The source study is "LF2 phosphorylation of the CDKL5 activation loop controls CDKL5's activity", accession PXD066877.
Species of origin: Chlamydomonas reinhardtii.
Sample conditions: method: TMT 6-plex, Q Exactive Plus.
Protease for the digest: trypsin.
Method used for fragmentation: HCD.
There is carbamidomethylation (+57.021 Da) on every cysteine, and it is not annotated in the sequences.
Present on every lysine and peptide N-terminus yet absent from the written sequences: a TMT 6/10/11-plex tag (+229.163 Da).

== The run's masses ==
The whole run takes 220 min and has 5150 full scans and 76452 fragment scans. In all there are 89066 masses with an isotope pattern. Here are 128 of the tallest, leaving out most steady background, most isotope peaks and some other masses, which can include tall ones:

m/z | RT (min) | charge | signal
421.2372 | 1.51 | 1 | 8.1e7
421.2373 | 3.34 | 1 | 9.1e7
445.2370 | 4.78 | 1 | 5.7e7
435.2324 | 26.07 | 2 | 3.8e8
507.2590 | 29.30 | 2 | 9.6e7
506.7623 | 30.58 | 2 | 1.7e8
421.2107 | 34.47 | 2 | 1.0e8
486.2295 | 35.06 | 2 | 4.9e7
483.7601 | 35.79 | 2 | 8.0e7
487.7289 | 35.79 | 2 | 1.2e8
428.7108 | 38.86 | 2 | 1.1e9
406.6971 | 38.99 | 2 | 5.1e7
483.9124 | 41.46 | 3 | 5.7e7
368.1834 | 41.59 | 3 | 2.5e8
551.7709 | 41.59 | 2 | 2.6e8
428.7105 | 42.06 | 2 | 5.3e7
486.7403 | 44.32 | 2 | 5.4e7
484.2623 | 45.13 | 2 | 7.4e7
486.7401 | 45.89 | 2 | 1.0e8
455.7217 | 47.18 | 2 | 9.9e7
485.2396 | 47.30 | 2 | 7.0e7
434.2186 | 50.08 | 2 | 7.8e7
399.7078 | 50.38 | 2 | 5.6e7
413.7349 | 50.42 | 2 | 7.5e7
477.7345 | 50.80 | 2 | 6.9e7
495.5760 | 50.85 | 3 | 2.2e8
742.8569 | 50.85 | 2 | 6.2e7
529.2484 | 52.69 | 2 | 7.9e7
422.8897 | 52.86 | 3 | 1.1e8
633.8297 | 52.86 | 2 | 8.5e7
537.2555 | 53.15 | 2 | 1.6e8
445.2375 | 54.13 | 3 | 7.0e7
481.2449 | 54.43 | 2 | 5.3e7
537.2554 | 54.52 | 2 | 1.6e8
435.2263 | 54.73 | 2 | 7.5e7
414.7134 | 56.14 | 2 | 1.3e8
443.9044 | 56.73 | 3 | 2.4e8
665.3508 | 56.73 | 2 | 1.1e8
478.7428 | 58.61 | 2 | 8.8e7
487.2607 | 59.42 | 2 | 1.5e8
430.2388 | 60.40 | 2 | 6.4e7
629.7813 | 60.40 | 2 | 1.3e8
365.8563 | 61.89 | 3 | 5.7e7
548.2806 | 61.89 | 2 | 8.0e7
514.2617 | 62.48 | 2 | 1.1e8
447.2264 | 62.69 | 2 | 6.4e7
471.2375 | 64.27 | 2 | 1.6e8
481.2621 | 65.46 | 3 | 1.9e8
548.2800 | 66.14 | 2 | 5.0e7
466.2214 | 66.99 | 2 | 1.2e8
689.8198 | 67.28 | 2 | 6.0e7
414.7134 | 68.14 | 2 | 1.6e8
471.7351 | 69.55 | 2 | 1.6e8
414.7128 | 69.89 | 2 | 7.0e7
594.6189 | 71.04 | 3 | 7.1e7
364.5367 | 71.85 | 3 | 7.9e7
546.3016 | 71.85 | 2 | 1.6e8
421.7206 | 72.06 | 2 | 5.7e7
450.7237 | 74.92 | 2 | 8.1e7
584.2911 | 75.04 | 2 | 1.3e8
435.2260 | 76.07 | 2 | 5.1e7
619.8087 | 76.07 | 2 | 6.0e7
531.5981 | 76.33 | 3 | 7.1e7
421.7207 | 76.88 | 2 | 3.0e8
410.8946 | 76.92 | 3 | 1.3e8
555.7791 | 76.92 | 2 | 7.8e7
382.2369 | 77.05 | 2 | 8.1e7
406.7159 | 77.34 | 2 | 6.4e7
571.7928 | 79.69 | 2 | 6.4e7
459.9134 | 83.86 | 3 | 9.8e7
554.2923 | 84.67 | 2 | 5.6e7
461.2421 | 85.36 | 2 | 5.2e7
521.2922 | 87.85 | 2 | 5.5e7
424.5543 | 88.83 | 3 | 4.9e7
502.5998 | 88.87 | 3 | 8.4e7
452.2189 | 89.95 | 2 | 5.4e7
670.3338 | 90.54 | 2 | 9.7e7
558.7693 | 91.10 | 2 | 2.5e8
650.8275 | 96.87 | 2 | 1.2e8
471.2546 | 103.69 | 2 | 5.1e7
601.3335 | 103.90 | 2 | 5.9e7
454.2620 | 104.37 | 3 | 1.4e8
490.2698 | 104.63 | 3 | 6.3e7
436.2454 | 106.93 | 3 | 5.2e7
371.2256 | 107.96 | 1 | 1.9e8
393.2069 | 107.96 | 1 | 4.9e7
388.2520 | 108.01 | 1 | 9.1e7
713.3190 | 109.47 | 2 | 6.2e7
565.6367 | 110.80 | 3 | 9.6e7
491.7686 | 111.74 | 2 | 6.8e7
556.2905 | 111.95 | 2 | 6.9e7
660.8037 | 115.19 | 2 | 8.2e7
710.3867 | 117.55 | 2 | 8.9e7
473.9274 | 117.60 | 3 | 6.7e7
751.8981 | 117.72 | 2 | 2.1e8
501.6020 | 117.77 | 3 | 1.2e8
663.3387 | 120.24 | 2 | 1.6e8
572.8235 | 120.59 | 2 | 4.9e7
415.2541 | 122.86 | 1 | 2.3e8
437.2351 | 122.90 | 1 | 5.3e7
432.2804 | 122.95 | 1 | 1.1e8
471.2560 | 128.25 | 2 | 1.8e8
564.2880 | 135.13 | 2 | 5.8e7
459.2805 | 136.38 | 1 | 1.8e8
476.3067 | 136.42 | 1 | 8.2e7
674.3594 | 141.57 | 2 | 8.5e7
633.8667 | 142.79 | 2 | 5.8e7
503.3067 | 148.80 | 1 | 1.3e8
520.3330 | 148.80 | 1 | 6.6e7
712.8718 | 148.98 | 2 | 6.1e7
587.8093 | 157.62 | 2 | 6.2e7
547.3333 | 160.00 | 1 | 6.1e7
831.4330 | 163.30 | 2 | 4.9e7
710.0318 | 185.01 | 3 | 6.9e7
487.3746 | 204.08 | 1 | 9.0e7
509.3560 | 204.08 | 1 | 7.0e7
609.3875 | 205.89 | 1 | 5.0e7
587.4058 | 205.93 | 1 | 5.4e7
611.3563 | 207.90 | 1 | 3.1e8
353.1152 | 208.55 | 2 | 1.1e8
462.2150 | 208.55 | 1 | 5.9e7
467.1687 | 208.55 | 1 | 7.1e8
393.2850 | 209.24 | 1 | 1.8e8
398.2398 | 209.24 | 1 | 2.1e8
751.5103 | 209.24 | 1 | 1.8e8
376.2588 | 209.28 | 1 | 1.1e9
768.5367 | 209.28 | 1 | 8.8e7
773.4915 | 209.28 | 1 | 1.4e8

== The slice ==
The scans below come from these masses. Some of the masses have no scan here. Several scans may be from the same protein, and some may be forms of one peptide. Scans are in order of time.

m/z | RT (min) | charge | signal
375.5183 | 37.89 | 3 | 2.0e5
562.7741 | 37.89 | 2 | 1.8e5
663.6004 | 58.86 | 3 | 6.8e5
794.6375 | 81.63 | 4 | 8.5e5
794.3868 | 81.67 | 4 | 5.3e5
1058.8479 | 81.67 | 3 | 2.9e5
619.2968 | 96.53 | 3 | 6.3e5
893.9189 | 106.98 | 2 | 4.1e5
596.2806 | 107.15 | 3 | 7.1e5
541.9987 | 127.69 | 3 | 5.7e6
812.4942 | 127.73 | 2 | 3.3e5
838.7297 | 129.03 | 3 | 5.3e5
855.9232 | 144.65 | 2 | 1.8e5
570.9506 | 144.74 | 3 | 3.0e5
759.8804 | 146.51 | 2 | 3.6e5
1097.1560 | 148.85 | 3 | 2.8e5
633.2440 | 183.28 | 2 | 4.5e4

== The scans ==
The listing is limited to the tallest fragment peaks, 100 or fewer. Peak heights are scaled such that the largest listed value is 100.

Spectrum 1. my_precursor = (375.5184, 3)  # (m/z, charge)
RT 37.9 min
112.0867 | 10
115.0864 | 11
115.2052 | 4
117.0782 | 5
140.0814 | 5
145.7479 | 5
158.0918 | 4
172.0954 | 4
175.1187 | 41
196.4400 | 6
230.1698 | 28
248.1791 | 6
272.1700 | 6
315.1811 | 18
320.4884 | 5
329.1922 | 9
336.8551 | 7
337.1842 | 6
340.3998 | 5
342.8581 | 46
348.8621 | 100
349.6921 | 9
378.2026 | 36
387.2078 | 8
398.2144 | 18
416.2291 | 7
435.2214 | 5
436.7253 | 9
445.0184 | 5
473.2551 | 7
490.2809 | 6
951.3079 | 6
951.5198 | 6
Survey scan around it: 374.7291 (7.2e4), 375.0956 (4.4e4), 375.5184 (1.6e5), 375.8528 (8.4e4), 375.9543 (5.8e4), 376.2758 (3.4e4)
Best match: EGGRS(ph)GPR
Estimated probability: 0.90
Protein: Uncharacterized protein (CHLRE_02g097227v5, A0A2K3E239)
Fragment assignments: precursor-H3PO4^3+ (342.8581); y1 (175.1187); b6-H3PO4^2+ (378.2026); intact tag (230.1698); y4-H3PO4 (398.2144); b4^2+ (315.1811); Imm-R-NH3 (112.0867); y3 (329.1922); b5-H3PO4^2+ (349.6921); b3 (473.2551); b2 (416.2291); y2 (272.1700); y1-NH3 (158.0918)

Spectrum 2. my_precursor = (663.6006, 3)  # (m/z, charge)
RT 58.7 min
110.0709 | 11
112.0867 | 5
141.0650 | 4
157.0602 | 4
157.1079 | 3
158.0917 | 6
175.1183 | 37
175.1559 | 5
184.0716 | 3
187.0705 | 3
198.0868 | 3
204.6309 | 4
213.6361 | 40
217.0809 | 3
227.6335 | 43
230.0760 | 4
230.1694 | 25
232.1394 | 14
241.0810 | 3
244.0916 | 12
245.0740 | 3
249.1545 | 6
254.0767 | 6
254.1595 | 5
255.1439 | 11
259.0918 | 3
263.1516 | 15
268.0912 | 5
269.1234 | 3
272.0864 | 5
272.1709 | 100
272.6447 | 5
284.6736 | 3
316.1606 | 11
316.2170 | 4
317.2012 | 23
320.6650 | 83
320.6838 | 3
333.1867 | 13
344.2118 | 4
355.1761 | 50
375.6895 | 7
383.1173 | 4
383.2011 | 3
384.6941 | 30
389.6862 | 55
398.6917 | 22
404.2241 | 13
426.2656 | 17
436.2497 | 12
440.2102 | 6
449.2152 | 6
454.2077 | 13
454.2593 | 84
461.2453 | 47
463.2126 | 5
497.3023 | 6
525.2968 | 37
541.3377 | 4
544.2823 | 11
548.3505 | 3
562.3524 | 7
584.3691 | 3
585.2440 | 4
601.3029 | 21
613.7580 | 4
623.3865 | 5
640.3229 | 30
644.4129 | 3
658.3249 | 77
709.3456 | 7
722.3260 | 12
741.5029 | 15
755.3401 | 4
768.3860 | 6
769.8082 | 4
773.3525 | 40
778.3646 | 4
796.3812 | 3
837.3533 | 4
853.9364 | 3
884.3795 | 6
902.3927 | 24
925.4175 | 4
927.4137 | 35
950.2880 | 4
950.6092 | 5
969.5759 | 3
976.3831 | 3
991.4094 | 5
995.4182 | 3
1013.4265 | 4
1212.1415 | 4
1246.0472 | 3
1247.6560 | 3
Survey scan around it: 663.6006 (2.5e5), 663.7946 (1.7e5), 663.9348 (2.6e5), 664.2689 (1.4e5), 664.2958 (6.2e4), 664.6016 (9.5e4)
Best match: SHADS(ph)SEEDGGM(ox)GATGR
Estimated probability: 0.90
Could also be: SHADSS(ph)EEDGGM(ox)GATGR, 0.05
Protein: Cyclic nucleotide-binding domain-containing protein (CHLRE_06g278650v5, A0A2K3DPH1)
Fragment assignments, taking the likeliest candidate: b2 (454.2593); b4^2+ (320.6650); y8-CH4SO (658.3249); b5-H3PO4^2+ (355.1761); y5 (461.2453); b2^2+ (227.6335); y9-CH4SO (773.3525); b3 (525.2968); y1 (175.1183); b4 (640.3229); intact tag (230.1694); y10-CH4SO (902.3927); b1 (317.2012); b6-H3PO4^2+ (398.6917); y7-CH4SO (601.3029); a2 (426.2656); b3^2+ (263.1516); y2 (232.1394); y4 (404.2241); y3 (333.1867); y8 (722.3260); b2-H2O (436.2497); y6-CH4SO (544.2823); Imm-H (110.0709); y3-NH3 (316.1606); b5-H3PO4 (709.3456); y1-NH3 (158.0917); a3 (497.3023); Imm-R-NH3 (112.0867); b7-H3PO4^2+ (463.2126); b10-H3PO4^2+ (613.7580); b7-H3PO4 (925.4175); b9-H3PO4^2+ (585.2440); y9 (837.3533); internal DGG (230.0760); b6-H3PO4 (796.3812); internal EE (259.0918); internal AD (187.0705); internal EE-H2O (241.0810); y1-H2O (157.1079); internal SE (217.0809); internal ED (245.0740)

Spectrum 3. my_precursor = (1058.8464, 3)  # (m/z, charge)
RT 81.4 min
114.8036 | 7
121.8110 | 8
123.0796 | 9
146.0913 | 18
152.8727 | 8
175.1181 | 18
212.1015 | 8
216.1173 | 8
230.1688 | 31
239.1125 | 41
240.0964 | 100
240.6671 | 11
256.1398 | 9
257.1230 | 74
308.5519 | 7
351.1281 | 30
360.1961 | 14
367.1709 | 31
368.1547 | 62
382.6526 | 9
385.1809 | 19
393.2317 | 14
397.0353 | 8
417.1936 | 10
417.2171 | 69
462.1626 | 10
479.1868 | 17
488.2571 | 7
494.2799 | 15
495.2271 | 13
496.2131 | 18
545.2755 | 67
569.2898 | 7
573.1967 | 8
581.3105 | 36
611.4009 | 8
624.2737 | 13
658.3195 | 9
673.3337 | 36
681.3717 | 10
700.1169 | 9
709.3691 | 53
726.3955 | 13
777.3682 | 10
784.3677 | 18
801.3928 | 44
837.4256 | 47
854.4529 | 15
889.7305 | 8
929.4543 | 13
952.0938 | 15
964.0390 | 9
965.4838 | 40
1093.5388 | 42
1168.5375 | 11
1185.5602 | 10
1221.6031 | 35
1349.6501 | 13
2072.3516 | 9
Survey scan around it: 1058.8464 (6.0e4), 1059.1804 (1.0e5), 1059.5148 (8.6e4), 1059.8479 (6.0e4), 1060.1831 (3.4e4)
Best match: YTSQQQQQQQQQQQQQQQQGAGGQR
Estimated probability: 0.99
Protein: Uncharacterized protein (CHLRE_02g097227v5, A0A2K3E239)
Fragment assignments: internal QQ (257.1230); y4 (417.2171); y6 (545.2755); b4 (709.3691); b5 (837.4256); y8 (801.3928); b7 (1093.5388); b6 (965.4838); b3 (581.3105); y7 (673.3337); b8 (1221.6031); intact tag (230.1688); internal QQQ (385.1809); y8-NH3 (784.3677); y1 (175.1181); b2 (494.2799); y3 (360.1961); b1 (393.2317); b9 (1349.6501); y9 (929.4543); y11-NH3 (1168.5375); y11 (1185.5602); a4 (681.3717); y5 (488.2571)

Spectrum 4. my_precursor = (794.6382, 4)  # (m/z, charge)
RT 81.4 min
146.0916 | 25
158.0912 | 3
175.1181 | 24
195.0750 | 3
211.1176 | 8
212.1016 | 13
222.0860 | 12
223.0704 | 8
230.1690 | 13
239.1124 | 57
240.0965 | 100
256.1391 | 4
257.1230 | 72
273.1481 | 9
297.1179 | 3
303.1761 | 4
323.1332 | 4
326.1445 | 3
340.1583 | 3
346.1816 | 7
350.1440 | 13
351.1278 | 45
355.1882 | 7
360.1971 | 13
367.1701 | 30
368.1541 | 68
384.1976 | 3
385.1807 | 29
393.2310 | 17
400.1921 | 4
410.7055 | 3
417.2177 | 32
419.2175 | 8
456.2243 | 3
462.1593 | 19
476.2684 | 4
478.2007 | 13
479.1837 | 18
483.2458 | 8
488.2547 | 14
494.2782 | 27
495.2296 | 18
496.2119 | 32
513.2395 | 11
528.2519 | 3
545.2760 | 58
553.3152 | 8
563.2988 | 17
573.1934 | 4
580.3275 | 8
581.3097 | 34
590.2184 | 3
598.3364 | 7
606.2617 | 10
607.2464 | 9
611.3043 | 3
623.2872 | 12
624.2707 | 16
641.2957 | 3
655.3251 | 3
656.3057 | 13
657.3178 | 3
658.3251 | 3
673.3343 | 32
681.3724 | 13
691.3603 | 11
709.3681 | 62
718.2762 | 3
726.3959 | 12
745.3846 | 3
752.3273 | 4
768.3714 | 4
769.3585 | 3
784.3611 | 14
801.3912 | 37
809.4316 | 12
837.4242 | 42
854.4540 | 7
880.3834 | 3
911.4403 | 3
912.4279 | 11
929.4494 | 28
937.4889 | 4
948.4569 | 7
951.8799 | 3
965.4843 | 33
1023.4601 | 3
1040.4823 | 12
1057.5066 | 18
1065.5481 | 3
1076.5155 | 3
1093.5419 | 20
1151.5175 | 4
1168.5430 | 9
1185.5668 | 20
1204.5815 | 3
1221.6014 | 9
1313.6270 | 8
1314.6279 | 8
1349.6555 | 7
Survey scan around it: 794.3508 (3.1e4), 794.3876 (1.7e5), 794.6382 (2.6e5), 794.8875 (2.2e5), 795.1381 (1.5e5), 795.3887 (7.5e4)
Best match: YTSQQQQQQQQQQQQQQQQGAGGQR picked at isotope +1
Estimated probability: 0.98
Protein: Uncharacterized protein (CHLRE_02g097227v5, A0A2K3E239)
Fragment assignments: internal QQ (257.1230); b4 (709.3681); y6 (545.2760); b5 (837.4242); y8 (801.3912); b3 (581.3097); b6 (965.4843); y7 (673.3343); y4 (417.2177); internal QQQ (385.1807); y9 (929.4494); b2 (494.2782); y1 (175.1181); b7 (1093.5419); y11 (1185.5668); y10 (1057.5066); b1 (393.2310); b3-H2O (563.2988); y8-NH3 (784.3611); y5 (488.2547); a4 (681.3724); intact tag (230.1690); y7-NH3 (656.3057); y3 (360.1971); y10-NH3 (1040.4823); a5 (809.4316); internal QQQQ (513.2395); y9-NH3 (912.4279); b4-H2O (691.3603); b8 (1221.6014); y11-NH3 (1168.5430); a3 (553.3152); y12 isotope (1314.6279); y12 (1313.6270); b9 (1349.6555); b6-NH3 (948.4569); y4-NH3 (400.1921); a6 (937.4889); b2-H2O (476.2684); y2 (303.1761); y1-NH3 (158.0912); a7 (1065.5481); b7-NH3 (1076.5155); b8-NH3 (1204.5815); y6-NH3 (528.2519); y12^2+ (657.3178)

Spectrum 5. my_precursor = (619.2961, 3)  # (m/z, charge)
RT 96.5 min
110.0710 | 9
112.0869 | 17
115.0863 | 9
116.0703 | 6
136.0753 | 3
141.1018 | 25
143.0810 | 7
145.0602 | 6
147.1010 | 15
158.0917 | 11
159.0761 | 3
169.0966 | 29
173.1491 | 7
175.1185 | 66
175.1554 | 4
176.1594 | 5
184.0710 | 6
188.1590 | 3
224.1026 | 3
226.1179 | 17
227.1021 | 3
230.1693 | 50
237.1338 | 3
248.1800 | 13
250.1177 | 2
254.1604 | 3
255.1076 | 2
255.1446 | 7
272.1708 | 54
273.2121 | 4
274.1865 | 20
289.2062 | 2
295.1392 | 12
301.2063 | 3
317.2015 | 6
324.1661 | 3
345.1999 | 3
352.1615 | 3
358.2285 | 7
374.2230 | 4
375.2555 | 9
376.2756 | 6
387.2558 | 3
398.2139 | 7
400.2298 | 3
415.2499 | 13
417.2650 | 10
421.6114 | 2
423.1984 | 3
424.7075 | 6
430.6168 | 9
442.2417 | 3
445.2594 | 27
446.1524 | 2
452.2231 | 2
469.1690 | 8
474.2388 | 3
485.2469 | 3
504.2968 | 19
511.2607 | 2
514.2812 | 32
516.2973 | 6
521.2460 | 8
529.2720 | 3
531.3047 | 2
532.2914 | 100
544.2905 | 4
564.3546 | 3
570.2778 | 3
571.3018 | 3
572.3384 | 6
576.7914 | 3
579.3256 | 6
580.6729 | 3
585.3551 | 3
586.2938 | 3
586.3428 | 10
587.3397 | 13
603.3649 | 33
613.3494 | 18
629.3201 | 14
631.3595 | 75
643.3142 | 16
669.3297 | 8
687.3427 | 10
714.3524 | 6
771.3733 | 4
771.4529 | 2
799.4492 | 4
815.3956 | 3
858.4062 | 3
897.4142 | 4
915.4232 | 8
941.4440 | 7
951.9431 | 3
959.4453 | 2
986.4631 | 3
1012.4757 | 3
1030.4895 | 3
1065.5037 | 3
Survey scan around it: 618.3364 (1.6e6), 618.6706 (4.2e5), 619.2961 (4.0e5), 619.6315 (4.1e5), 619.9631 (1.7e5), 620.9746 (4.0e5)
Best match: SGASVPAGSGAGTSTS(ph)PR
Estimated probability: 0.90
Protein: Tubulin--tyrosine ligase-like protein 9 (CHLRE_09g403108v5, A0A2K3DF51)
Fragment assignments: b4 (532.2914); b5 (631.3595); y1 (175.1185); y2 (272.1708); intact tag (230.1693); a5 (603.3649); b4-H2O (514.2812); internal PA (169.0966); b3 (445.2594); internal PA-CO (141.1018); a4 (504.2968); b5-H2O (613.3494); internal PAG (226.1179); Imm-R-NH3 (112.0869); y1-NH3 (158.0917); a3 (417.2650); y7-H3PO4 (687.3427); y2-NH3 (255.1446); internal GS (145.0602); b1 (317.2015); b2 (374.2230); b7 (799.4492); internal AS (159.0761); y2-H2O (254.1604); y5-H3PO4 (529.2720); y4-H3PO4 (442.2417); y9-H3PO4 (815.3956); y12-H3PO4 (1030.4895); a7 (771.4529); a1 (289.2062); y11-H3PO4 (959.4453)

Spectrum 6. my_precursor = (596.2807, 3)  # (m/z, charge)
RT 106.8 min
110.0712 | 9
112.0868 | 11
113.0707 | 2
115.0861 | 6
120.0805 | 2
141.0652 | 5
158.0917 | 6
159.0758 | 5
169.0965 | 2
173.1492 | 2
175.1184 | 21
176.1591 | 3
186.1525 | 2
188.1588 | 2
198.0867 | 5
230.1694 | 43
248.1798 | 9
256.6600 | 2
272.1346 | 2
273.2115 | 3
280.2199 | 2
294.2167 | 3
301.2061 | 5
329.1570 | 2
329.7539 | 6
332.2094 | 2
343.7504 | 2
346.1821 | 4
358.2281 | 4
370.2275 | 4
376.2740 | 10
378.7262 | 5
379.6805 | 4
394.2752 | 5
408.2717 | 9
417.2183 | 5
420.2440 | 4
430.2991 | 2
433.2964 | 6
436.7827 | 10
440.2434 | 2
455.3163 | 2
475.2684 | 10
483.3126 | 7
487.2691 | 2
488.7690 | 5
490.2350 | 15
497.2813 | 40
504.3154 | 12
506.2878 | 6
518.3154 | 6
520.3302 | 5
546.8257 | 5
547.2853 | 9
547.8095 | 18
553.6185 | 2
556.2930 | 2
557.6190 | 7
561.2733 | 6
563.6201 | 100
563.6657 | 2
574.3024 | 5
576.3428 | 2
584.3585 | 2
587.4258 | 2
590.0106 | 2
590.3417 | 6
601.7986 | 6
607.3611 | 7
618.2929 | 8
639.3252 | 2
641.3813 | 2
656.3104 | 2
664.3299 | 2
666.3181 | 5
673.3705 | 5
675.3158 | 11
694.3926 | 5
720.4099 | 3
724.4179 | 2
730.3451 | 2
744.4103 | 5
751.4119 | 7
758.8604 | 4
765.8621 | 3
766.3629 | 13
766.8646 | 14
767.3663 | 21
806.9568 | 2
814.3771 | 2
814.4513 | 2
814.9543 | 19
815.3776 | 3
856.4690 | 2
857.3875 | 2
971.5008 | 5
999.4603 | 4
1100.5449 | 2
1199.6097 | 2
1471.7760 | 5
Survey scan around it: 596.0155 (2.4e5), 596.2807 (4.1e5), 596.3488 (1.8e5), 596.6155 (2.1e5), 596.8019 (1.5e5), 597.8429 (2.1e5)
Best match: AS(ph)LTGTGGGTGGAGSGGGR
Estimated probability: 0.80
Could also be: ASLT(ph)GTGGGTGGAGSGGGR, 0.10; ASLTGTGGGT(ph)GGAGSGGGR, 0.05
Protein: Tubulin--tyrosine ligase-like protein 9 (CHLRE_09g403108v5, A0A2K3DF51)
Fragment assignments, taking the likeliest candidate: precursor-H3PO4^3+ (563.6201); intact tag (230.1694); y1 (175.1184); y6 (490.2350); y9 (675.3158); Imm-R-NH3 (112.0868); y8 (618.2929); b3-H3PO4 (483.3126); y7 (561.2733); y1-NH3 (158.0917); b1 (301.2061); y10-H2O^2+ (379.6805); b2-H3PO4 (370.2275); y4 (346.1821); y11-H2O (815.3776); a1 (273.2115); b4-H2O (664.3299); b4-H3PO4 (584.3585); b8-H3PO4 (856.4690); y4-NH3 (329.1570); b5-H3PO4 (641.3813); b13-H3PO4 (1199.6097); y3-NH3 (272.1346)

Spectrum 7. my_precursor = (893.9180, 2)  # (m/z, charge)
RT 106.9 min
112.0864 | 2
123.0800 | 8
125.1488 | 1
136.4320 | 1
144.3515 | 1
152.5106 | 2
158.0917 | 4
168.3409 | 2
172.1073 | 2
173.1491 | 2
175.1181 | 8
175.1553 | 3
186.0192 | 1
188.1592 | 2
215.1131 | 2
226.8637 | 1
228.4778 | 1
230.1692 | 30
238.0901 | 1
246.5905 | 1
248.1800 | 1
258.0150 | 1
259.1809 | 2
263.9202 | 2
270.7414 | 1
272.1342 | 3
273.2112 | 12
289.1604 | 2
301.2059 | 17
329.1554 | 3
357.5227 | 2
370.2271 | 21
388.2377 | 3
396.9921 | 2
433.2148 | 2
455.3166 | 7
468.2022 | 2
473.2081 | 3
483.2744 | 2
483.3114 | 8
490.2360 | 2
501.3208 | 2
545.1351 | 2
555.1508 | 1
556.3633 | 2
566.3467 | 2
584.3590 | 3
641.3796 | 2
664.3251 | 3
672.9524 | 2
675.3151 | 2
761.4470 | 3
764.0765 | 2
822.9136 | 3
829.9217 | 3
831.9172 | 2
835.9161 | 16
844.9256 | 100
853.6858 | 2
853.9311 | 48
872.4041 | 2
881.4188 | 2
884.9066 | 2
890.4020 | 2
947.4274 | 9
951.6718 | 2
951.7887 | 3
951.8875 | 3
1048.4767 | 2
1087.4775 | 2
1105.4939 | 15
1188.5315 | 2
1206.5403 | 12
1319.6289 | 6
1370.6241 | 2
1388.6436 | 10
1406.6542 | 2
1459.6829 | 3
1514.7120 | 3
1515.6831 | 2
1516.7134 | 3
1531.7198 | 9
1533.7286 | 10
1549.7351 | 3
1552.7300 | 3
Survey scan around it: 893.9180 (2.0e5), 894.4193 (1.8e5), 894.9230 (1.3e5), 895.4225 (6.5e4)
Best match: AS(ph)LTGTGGGTGGAGSGGGR
Estimated probability: 0.99
Protein: Tubulin--tyrosine ligase-like protein 9 (CHLRE_09g403108v5, A0A2K3DF51)
Fragment assignments: precursor-H3PO4^2+ (844.9256); intact tag (230.1692); b2-H3PO4 (370.2271); b1 (301.2059); y15 (1105.4939); a1 (273.2112); y16 (1206.5403); y18-H3PO4 (1388.6436); y13 (947.4274); b3-H3PO4 (483.3114); y1 (175.1181); y17 (1319.6289); y1-NH3 (158.0917); b4-H3PO4 (584.3590); y4-NH3 (329.1554); y3-NH3 (272.1342); y6-NH3 (473.2081); b4-H2O (664.3251); y16-H2O (1188.5315); b2 (468.2022); y2-NH3 (215.1131); y9 (675.3151); y12 (890.4020); y15-H2O (1087.4775); b5-H3PO4 (641.3796); y12-H2O (872.4041); precursor-H2O^2+ (884.9066); y14 (1048.4767); y6 (490.2360); Imm-R-NH3 (112.0864); y3 (289.1604); y5 (433.2148)

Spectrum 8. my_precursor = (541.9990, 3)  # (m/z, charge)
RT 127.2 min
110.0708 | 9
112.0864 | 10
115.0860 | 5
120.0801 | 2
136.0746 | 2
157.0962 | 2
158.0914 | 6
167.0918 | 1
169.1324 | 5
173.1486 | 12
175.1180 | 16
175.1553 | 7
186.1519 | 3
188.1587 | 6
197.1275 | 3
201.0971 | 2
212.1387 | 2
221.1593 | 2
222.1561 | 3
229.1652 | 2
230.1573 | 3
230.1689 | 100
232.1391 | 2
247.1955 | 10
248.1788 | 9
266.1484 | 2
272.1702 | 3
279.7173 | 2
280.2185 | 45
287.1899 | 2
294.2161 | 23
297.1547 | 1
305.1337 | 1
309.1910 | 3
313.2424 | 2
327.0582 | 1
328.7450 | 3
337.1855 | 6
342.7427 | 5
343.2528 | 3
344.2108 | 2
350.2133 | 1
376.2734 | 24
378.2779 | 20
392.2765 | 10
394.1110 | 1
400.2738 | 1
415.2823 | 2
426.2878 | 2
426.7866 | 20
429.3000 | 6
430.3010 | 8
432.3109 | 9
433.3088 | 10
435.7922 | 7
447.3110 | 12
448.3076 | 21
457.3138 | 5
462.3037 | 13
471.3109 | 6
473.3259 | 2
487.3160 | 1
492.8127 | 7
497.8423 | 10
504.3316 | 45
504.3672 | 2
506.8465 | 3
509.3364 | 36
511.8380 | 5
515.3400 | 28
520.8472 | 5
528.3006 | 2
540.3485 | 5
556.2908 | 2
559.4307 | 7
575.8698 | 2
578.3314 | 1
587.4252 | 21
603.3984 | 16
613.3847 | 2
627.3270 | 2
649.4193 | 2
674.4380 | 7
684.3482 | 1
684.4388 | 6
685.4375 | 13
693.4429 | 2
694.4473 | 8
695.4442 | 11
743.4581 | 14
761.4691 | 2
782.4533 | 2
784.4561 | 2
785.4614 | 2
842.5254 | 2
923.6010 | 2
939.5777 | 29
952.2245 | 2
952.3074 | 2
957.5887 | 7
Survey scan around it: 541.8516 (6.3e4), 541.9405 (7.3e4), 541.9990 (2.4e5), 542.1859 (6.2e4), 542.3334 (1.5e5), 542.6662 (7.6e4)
Best match: KPVS(ph)AVGAK
Estimated probability: 0.99
Protein: Central apparatus associated protein C1a-32 (CHLRE_09g389282v5, Q45QX5)
Fragment assignments: intact tag (230.1689); y3 (504.3316); precursor-H3PO4^3+ (509.3364); y8-H3PO4 (939.5777); y1 (376.2734); b1^2+ (294.2161); b1 (587.4252); b4-H3PO4^2+ (426.7866); y4 (603.3984); y6-H3PO4 (743.4581); b5-H3PO4^2+ (462.3037); y2 (447.3110); b3^2+ (392.2765); y5 (674.4380); a1 (559.4307); y2-H2O (429.3000); b7-H3PO4^2+ (540.3485); b6-H3PO4^2+ (511.8380); b2^2+ (342.7427); y7-H3PO4 (842.5254); b8-H3PO4^2+ (575.8698); b5-H3PO4 (923.6010)

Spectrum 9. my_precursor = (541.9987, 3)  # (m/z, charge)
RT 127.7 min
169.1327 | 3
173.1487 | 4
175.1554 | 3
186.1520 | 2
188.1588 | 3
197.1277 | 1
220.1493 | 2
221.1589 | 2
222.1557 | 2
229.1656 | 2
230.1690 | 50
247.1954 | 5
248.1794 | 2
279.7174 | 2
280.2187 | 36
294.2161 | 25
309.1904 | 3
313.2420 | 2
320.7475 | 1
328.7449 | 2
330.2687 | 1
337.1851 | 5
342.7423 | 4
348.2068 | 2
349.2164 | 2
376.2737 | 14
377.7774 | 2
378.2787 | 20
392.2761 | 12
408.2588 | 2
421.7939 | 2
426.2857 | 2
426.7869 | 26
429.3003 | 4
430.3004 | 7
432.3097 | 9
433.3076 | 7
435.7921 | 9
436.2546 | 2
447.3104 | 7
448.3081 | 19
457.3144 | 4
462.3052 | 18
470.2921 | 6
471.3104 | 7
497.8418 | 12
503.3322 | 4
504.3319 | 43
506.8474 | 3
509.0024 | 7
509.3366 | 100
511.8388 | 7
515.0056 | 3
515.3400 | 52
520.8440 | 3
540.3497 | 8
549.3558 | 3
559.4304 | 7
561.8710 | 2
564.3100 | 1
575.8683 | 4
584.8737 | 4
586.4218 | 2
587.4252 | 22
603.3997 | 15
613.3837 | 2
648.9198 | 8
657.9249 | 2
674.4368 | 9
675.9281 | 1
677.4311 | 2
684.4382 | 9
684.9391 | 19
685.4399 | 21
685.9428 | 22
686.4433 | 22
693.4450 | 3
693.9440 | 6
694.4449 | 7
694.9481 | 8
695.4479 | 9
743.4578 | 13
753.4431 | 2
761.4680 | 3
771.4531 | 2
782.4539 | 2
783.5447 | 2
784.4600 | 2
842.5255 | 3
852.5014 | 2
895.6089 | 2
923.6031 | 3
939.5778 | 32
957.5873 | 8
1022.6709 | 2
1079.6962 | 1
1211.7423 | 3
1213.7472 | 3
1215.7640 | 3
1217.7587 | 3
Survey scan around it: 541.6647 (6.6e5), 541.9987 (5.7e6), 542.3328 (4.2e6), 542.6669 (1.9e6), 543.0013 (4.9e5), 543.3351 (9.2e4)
Same precursor as scan 8. Shared peaks include that scan's b1^2+, b2^2+, b3^2+, y1, y2, y3, y4 and y5.
Best match: KPVS(ph)AVGAK
Estimated probability: 0.99
Protein: Central apparatus associated protein C1a-32 (CHLRE_09g389282v5, Q45QX5)
Fragment assignments: precursor-H3PO4^3+ (509.3366); intact tag (230.1690); y3 (504.3319); y8-H3PO4 (939.5778); b4-H3PO4^2+ (426.7869); b1^2+ (294.2161); b1 (587.4252); b5-H3PO4^2+ (462.3052); y4 (603.3997); y1 (376.2737); y6-H3PO4 (743.4578); b3^2+ (392.2761); y5 (674.4368); b7-H3PO4^2+ (540.3497); y2 (447.3104); b6-H3PO4^2+ (511.8388); a1 (559.4304); y8-H3PO4^2+ (470.2921); b2^2+ (342.7423); y2-H2O (429.3003); b8-H3PO4^2+ (575.8683); internal PV-CO (169.1327); y7-H3PO4 (842.5255); b5-H3PO4 (923.6031); b3 (783.5447); b6-H3PO4 (1022.6709); internal PV (197.1277); b7-H3PO4 (1079.6962)

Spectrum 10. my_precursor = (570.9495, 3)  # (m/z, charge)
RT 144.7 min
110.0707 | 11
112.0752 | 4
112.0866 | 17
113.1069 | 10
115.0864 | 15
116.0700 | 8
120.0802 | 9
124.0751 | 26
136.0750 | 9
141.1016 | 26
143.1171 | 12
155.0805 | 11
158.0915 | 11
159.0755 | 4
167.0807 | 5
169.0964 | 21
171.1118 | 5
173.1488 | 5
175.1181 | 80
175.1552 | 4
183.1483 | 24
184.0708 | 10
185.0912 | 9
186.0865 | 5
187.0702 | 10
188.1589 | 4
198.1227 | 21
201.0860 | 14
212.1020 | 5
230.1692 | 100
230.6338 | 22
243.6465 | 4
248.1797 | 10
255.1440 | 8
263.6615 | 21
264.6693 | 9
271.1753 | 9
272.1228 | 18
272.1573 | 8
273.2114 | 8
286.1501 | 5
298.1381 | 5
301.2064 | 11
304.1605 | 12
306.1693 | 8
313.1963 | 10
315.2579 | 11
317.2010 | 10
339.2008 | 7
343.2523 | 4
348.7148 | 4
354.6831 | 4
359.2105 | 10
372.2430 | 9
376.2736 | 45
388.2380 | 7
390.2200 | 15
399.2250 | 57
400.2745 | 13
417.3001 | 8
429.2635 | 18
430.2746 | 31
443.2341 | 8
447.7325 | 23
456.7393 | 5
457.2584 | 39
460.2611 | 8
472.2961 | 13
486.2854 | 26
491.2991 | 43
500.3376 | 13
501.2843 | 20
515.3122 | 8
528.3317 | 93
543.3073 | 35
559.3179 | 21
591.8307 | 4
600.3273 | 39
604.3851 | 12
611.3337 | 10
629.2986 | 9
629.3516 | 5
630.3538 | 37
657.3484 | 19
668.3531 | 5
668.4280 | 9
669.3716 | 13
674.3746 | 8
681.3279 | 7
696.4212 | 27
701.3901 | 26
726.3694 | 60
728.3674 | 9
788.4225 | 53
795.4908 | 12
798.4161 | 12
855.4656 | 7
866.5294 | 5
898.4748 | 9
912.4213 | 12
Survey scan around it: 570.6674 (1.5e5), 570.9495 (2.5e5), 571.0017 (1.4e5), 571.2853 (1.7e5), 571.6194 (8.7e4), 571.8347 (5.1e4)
Best match: AAGGGGGS(ph)VSAAEAAIR
Estimated probability: 0.98
Protein: Uncharacterized protein (CHLRE_02g097227v5, A0A2K3E239)
Fragment assignments: intact tag (230.1692); y1 (175.1181); b8-H3PO4 (726.3694); y8 (788.4225); b6 (600.3273); y6 (630.3538); b5 (543.3073); y4 (430.2746); b4 (486.2854); y7 (701.3901); y5 (559.3179); b7 (657.3484); internal AAE (272.1228); b3 (429.2635); Imm-R-NH3 (112.0866); y1-NH3 (158.0915); b1 (301.2064); y2-NH3 (271.1753); b2 (372.2430); a1 (273.2114); a5 (515.3122); internal AGG (186.0865); a7 (629.3516)
Further peaks fit a co-eluting peptide: LGQPAVAVVADRER, 3+, precursor 570.67. Ions: y2 (304.1605); b2 (400.2745); y3 (460.2611); b3 (528.3317); b5 (696.4212); b6 (795.4908); b7 (866.5294)

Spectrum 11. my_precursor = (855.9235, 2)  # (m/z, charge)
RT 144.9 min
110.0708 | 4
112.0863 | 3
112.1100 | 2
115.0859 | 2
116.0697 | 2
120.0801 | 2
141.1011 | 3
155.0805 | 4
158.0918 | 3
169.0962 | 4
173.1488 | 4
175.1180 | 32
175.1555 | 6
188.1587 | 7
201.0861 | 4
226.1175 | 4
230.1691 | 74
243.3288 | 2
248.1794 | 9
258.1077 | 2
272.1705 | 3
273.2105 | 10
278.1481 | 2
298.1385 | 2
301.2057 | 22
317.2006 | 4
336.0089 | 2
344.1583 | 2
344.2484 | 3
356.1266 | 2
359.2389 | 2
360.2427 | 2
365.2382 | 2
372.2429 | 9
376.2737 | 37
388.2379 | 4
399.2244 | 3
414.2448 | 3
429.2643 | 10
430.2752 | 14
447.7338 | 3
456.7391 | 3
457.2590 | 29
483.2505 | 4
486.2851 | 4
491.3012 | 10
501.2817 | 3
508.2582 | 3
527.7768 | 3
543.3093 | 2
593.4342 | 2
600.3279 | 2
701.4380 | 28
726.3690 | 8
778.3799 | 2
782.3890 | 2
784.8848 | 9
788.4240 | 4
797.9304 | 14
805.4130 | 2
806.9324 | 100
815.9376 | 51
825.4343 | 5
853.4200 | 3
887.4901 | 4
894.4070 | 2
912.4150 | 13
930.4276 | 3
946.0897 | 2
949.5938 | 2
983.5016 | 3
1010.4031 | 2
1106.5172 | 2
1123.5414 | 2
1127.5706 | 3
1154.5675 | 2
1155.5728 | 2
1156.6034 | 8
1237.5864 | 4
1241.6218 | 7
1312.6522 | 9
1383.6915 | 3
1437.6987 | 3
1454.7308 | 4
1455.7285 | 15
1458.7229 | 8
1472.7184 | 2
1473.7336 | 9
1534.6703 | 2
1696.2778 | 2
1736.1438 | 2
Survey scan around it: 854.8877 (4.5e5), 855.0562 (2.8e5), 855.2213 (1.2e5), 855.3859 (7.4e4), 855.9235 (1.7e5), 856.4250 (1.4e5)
Same neutral mass as scan 10, in a different charge state and at about the same time. Shared peaks include scan 10's b2, b3, b4, b5, b6, y1, y4 and y8.
Best match: AAGGGGGS(ph)VSAAEAAIR
Estimated probability: 0.99
Protein: Uncharacterized protein (CHLRE_02g097227v5, A0A2K3E239)
Fragment assignments: precursor-H3PO4^2+ (806.9324); intact tag (230.1691); y1 (175.1180); b1 (301.2057); y4 (430.2752); a1 (273.2105); b3 (429.2643); y16-H3PO4 (1312.6522); b2 (372.2429); b8-H3PO4 (726.3690); y15-H3PO4 (1241.6218); b9-H3PO4 (825.4343); y8 (788.4240); b4 (486.2851); y9 (887.4901); y1-NH3 (158.0918); Imm-R-NH3 (112.0863); y13-H3PO4 (1127.5706); b11-H3PO4 (983.5016); a2 (344.2484); b5 (543.3093); b6 (600.3279); y3 (359.2389)

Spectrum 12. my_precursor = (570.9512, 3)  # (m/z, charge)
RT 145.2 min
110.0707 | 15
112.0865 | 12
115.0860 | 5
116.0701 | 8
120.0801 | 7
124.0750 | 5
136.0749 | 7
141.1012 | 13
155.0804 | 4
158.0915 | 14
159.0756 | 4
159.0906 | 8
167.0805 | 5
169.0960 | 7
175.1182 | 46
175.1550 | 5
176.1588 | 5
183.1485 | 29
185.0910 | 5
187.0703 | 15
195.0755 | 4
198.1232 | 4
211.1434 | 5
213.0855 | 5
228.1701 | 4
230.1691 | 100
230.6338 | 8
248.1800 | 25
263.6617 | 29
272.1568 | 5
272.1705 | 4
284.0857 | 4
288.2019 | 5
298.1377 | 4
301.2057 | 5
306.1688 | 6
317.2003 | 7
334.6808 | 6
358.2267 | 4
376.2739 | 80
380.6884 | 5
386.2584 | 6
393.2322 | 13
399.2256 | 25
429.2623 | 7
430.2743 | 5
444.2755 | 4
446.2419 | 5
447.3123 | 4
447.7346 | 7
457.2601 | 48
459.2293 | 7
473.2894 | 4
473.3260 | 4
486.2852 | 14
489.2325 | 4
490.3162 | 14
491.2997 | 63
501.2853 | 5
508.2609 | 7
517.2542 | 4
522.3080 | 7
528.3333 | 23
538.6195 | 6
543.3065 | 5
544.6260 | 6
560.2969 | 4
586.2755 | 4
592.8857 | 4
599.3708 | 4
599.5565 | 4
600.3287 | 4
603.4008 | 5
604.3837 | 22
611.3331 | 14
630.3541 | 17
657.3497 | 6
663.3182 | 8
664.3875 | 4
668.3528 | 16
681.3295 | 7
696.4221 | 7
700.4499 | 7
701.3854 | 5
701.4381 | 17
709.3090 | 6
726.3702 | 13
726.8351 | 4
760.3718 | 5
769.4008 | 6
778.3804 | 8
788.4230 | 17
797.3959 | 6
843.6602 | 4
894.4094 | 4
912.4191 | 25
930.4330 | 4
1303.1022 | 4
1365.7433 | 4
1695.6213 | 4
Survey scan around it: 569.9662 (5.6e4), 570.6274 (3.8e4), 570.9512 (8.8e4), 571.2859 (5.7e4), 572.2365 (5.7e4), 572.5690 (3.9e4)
The same neutral mass as scan 11, in a different charge state and at about the same time. Shared peaks include scan 11's b1, b3, b4, b5, b6, y1, y4 and y8.
Best match: AAGGGGGS(ph)VSAAEAAIR
Estimated probability: 0.90
Protein: Uncharacterized protein (CHLRE_02g097227v5, A0A2K3E239)
Fragment assignments: intact tag (230.1691); y1 (175.1182); y8 (788.4230); y6 (630.3541); y1-NH3 (158.0915); b4 (486.2852); b8-H3PO4 (726.3702); Imm-R-NH3 (112.0865); b3 (429.2623); b7 (657.3497); b1 (301.2057); y4 (430.2743); y2 (288.2019); b5 (543.3065); y7 (701.3854); b6 (600.3287)

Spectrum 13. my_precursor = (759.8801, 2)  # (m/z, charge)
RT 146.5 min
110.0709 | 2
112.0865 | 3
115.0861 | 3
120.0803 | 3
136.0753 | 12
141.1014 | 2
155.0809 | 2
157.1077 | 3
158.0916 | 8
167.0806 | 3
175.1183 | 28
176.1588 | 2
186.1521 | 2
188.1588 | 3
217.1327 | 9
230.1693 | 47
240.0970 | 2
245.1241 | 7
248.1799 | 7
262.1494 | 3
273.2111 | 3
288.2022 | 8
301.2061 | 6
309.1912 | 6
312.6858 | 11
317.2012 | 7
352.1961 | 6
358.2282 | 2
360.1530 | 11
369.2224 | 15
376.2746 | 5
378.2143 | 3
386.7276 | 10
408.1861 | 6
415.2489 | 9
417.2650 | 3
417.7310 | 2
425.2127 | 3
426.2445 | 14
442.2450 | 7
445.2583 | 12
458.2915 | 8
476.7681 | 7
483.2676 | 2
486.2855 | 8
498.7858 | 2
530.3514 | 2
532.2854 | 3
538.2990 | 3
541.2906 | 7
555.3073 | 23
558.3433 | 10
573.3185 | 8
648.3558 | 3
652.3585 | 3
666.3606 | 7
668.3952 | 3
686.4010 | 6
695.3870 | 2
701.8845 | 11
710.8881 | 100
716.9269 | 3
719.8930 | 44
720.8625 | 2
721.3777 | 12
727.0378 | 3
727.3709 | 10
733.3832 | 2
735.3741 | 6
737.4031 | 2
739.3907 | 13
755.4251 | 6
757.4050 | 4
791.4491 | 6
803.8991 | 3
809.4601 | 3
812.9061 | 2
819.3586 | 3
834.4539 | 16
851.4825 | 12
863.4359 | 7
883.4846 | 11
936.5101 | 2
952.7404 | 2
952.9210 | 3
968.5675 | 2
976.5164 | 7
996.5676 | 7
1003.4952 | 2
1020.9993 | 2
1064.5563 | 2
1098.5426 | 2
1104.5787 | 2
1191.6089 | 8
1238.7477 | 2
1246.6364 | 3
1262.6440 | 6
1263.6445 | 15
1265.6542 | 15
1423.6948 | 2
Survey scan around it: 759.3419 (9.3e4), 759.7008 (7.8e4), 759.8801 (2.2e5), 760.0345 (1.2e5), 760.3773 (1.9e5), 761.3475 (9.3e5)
Best match: SQLQS(ph)QLYSR
Estimated probability: 0.99
Protein: Uncharacterized protein (CHLRE_02g097227v5, A0A2K3E239)
Fragment assignments: precursor-H3PO4^2+ (710.8881); intact tag (230.1693); y1 (175.1183); b2 (445.2583); Imm-Y (136.0753); b6-H3PO4 (883.4846); b3 (558.3433); y1-NH3 (158.0916); b7-H3PO4 (996.5676); y5 (666.3606); y8-H3PO4 (976.5164); b1 (317.2012); y7-H3PO4 (863.4359); y2-NH3 (245.1241); b4 (686.4010); b5-H3PO4 (755.4251); y3-NH3 (408.1861); y6-H3PO4 (735.3741); Imm-R-NH3 (112.0865); a2 (417.2650); b4-H2O (668.3952); y3 (425.2127); y1-H2O (157.1077); y2 (262.1494); y4 (538.2990); y9-H3PO4 (1104.5787); a3 (530.3514)

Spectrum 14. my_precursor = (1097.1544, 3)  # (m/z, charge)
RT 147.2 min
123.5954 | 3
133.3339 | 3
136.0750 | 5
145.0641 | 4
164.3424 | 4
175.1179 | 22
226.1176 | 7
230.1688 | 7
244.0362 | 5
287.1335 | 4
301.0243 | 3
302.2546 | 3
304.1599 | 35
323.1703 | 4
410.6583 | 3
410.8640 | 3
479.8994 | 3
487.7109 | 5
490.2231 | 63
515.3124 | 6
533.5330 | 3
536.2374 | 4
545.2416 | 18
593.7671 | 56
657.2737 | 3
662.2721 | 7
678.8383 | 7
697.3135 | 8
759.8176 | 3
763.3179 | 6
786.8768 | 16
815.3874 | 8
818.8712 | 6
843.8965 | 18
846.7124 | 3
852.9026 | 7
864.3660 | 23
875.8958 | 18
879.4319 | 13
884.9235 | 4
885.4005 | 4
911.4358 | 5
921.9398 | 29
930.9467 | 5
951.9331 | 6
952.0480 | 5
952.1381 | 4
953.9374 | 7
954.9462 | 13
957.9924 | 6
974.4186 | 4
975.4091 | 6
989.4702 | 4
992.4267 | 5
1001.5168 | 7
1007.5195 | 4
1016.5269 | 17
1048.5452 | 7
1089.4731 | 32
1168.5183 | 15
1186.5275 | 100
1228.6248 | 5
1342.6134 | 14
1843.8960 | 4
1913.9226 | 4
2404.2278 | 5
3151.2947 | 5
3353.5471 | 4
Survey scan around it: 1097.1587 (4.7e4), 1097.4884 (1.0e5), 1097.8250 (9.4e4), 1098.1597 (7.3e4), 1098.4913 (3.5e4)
Best match: ERPM(ox)SVGS(ph)GYESEGGVGVPPQTTGDGEER
Estimated probability: 0.50
Could also be: ERPM(ox)S(ph)VGSGYESEGGVGVPPQTTGDGEER, 0.40; ERPM(ox)SVGSGYES(ph)EGGVGVPPQTTGDGEER, 0.10
Protein: Uncharacterized protein (CHLRE_02g097227v5, A0A2K3E239)
Fragment assignments, taking the likeliest candidate: y11 (1186.5275); y4 (490.2231); y11^2+ (593.7671); y2 (304.1599); y10 (1089.4731); y8 (864.3660); y1 (175.1179); y10^2+ (545.2416); b15-H3PO4^2+ (875.8958); y11-H2O (1168.5183); y13 (1342.6134); b17-H3PO4^2+ (953.9374); internal PQ (226.1176); y6 (662.2721); intact tag (230.1688); b2 (515.3124); y7 (763.3179); b13-H3PO4^2+ (818.8712); y9-H2O^2+ (487.7109); Imm-Y (136.0750); y9 (992.4267); y2-NH3 (287.1335); internal PPQ (323.1703); y10-H2O^2+ (536.2374); b16^2+ (974.4186); b11^2+ (759.8176)

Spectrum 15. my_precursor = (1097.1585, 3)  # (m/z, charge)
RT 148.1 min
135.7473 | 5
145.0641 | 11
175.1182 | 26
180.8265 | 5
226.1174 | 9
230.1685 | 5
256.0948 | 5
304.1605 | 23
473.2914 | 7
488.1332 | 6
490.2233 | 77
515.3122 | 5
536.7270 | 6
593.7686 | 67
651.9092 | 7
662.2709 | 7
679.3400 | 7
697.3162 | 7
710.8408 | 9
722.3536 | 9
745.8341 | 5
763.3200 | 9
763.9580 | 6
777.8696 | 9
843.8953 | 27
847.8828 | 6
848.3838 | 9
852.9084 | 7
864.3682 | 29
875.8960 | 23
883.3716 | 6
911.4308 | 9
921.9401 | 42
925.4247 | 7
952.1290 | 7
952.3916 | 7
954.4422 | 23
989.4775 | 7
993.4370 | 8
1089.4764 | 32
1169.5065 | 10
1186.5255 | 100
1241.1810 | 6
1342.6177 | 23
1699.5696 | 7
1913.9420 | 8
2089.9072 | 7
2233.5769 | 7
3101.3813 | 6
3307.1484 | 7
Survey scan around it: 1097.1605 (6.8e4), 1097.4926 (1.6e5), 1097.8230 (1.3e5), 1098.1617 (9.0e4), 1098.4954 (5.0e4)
Best match: ERPM(ox)S(ph)VGSGYESEGGVGVPPQTTGDGEER
Estimated probability: 0.50
Could also be: ERPM(ox)SVGS(ph)GYESEGGVGVPPQTTGDGEER, 0.30; ERPM(ox)SVGSGYES(ph)EGGVGVPPQTTGDGEER, 0.10
Protein: Uncharacterized protein (CHLRE_02g097227v5, A0A2K3E239)
Fragment assignments, taking the likeliest candidate: y11 (1186.5255); y4 (490.2233); y11^2+ (593.7686); y10 (1089.4764); y8 (864.3682); y1 (175.1182); b15-H3PO4^2+ (875.8960); y13 (1342.6177); y2 (304.1605); internal PQ (226.1174); b11-H3PO4^2+ (710.8408); y7 (763.3200); b16-H3PO4^2+ (925.4247); y6 (662.2709); y10-NH3^2+ (536.7270); intact tag (230.1685); b2 (515.3122)

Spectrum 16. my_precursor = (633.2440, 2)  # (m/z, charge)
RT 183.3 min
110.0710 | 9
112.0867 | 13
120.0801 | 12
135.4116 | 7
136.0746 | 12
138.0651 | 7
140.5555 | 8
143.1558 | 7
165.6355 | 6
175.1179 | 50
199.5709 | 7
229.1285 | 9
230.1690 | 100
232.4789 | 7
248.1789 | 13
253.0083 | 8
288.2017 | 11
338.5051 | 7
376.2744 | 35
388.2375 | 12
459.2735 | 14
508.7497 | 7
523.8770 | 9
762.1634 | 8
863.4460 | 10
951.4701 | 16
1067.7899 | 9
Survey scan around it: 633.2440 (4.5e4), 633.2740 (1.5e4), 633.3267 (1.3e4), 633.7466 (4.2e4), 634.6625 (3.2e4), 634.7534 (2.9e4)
Best match: not identified

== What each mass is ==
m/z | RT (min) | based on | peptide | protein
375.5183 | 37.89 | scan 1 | EGGRS(ph)GPR | Uncharacterized protein (A0A2K3E239)
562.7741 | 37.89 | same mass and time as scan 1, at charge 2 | EGGRS(ph)GPR | Uncharacterized protein (A0A2K3E239)
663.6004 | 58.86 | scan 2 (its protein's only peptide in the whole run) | SHADS(ph)SEEDGGM(ox)GATGR (site uncertain) | Cyclic nucleotide-binding domain-containing protein (A0A2K3DPH1) (rests on one peptide)
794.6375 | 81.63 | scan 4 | YTSQQQQQQQQQQQQQQQQGAGGQR picked at isotope +1 | Uncharacterized protein (A0A2K3E239)
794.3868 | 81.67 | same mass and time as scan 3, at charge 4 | YTSQQQQQQQQQQQQQQQQGAGGQR | Uncharacterized protein (A0A2K3E239)
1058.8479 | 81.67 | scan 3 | YTSQQQQQQQQQQQQQQQQGAGGQR | Uncharacterized protein (A0A2K3E239)
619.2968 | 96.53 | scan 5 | SGASVPAGSGAGTSTS(ph)PR | Tubulin--tyrosine ligase-like protein 9 (A0A2K3DF51)
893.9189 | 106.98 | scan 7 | AS(ph)LTGTGGGTGGAGSGGGR | Tubulin--tyrosine ligase-like protein 9 (A0A2K3DF51)
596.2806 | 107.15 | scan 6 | AS(ph)LTGTGGGTGGAGSGGGR (site uncertain) | Tubulin--tyrosine ligase-like protein 9 (A0A2K3DF51)
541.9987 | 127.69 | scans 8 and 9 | KPVS(ph)AVGAK | Central apparatus associated protein C1a-32 (Q45QX5)
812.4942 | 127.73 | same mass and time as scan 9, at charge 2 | KPVS(ph)AVGAK | Central apparatus associated protein C1a-32 (Q45QX5)
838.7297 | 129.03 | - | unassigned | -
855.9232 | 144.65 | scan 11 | AAGGGGGS(ph)VSAAEAAIR | Uncharacterized protein (A0A2K3E239)
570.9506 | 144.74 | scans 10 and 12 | AAGGGGGS(ph)VSAAEAAIR | Uncharacterized protein (A0A2K3E239)
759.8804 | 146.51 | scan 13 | SQLQS(ph)QLYSR | Uncharacterized protein (A0A2K3E239)
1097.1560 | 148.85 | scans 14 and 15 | ERPM(ox)S(ph)VGSGYESEGGVGVPPQTTGDGEER (site uncertain) | Uncharacterized protein (A0A2K3E239)
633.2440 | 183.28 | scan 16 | unassigned | -

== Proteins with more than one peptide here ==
- Scans 1, 3, 4, 10, 11, 12, 13, 14 and 15: 5 peptides of Uncharacterized protein (CHLRE_02g097227v5, A0A2K3E239). These scans cover residues 148-155, 160-184, 192-237 and 429-438 of its 745 residues.
- Scans 5, 6 and 7: 2 peptides of Tubulin--tyrosine ligase-like protein 9 (CHLRE_09g403108v5, A0A2K3DF51). These scans cover residues 210-227 and 870-888 of its 1678 residues.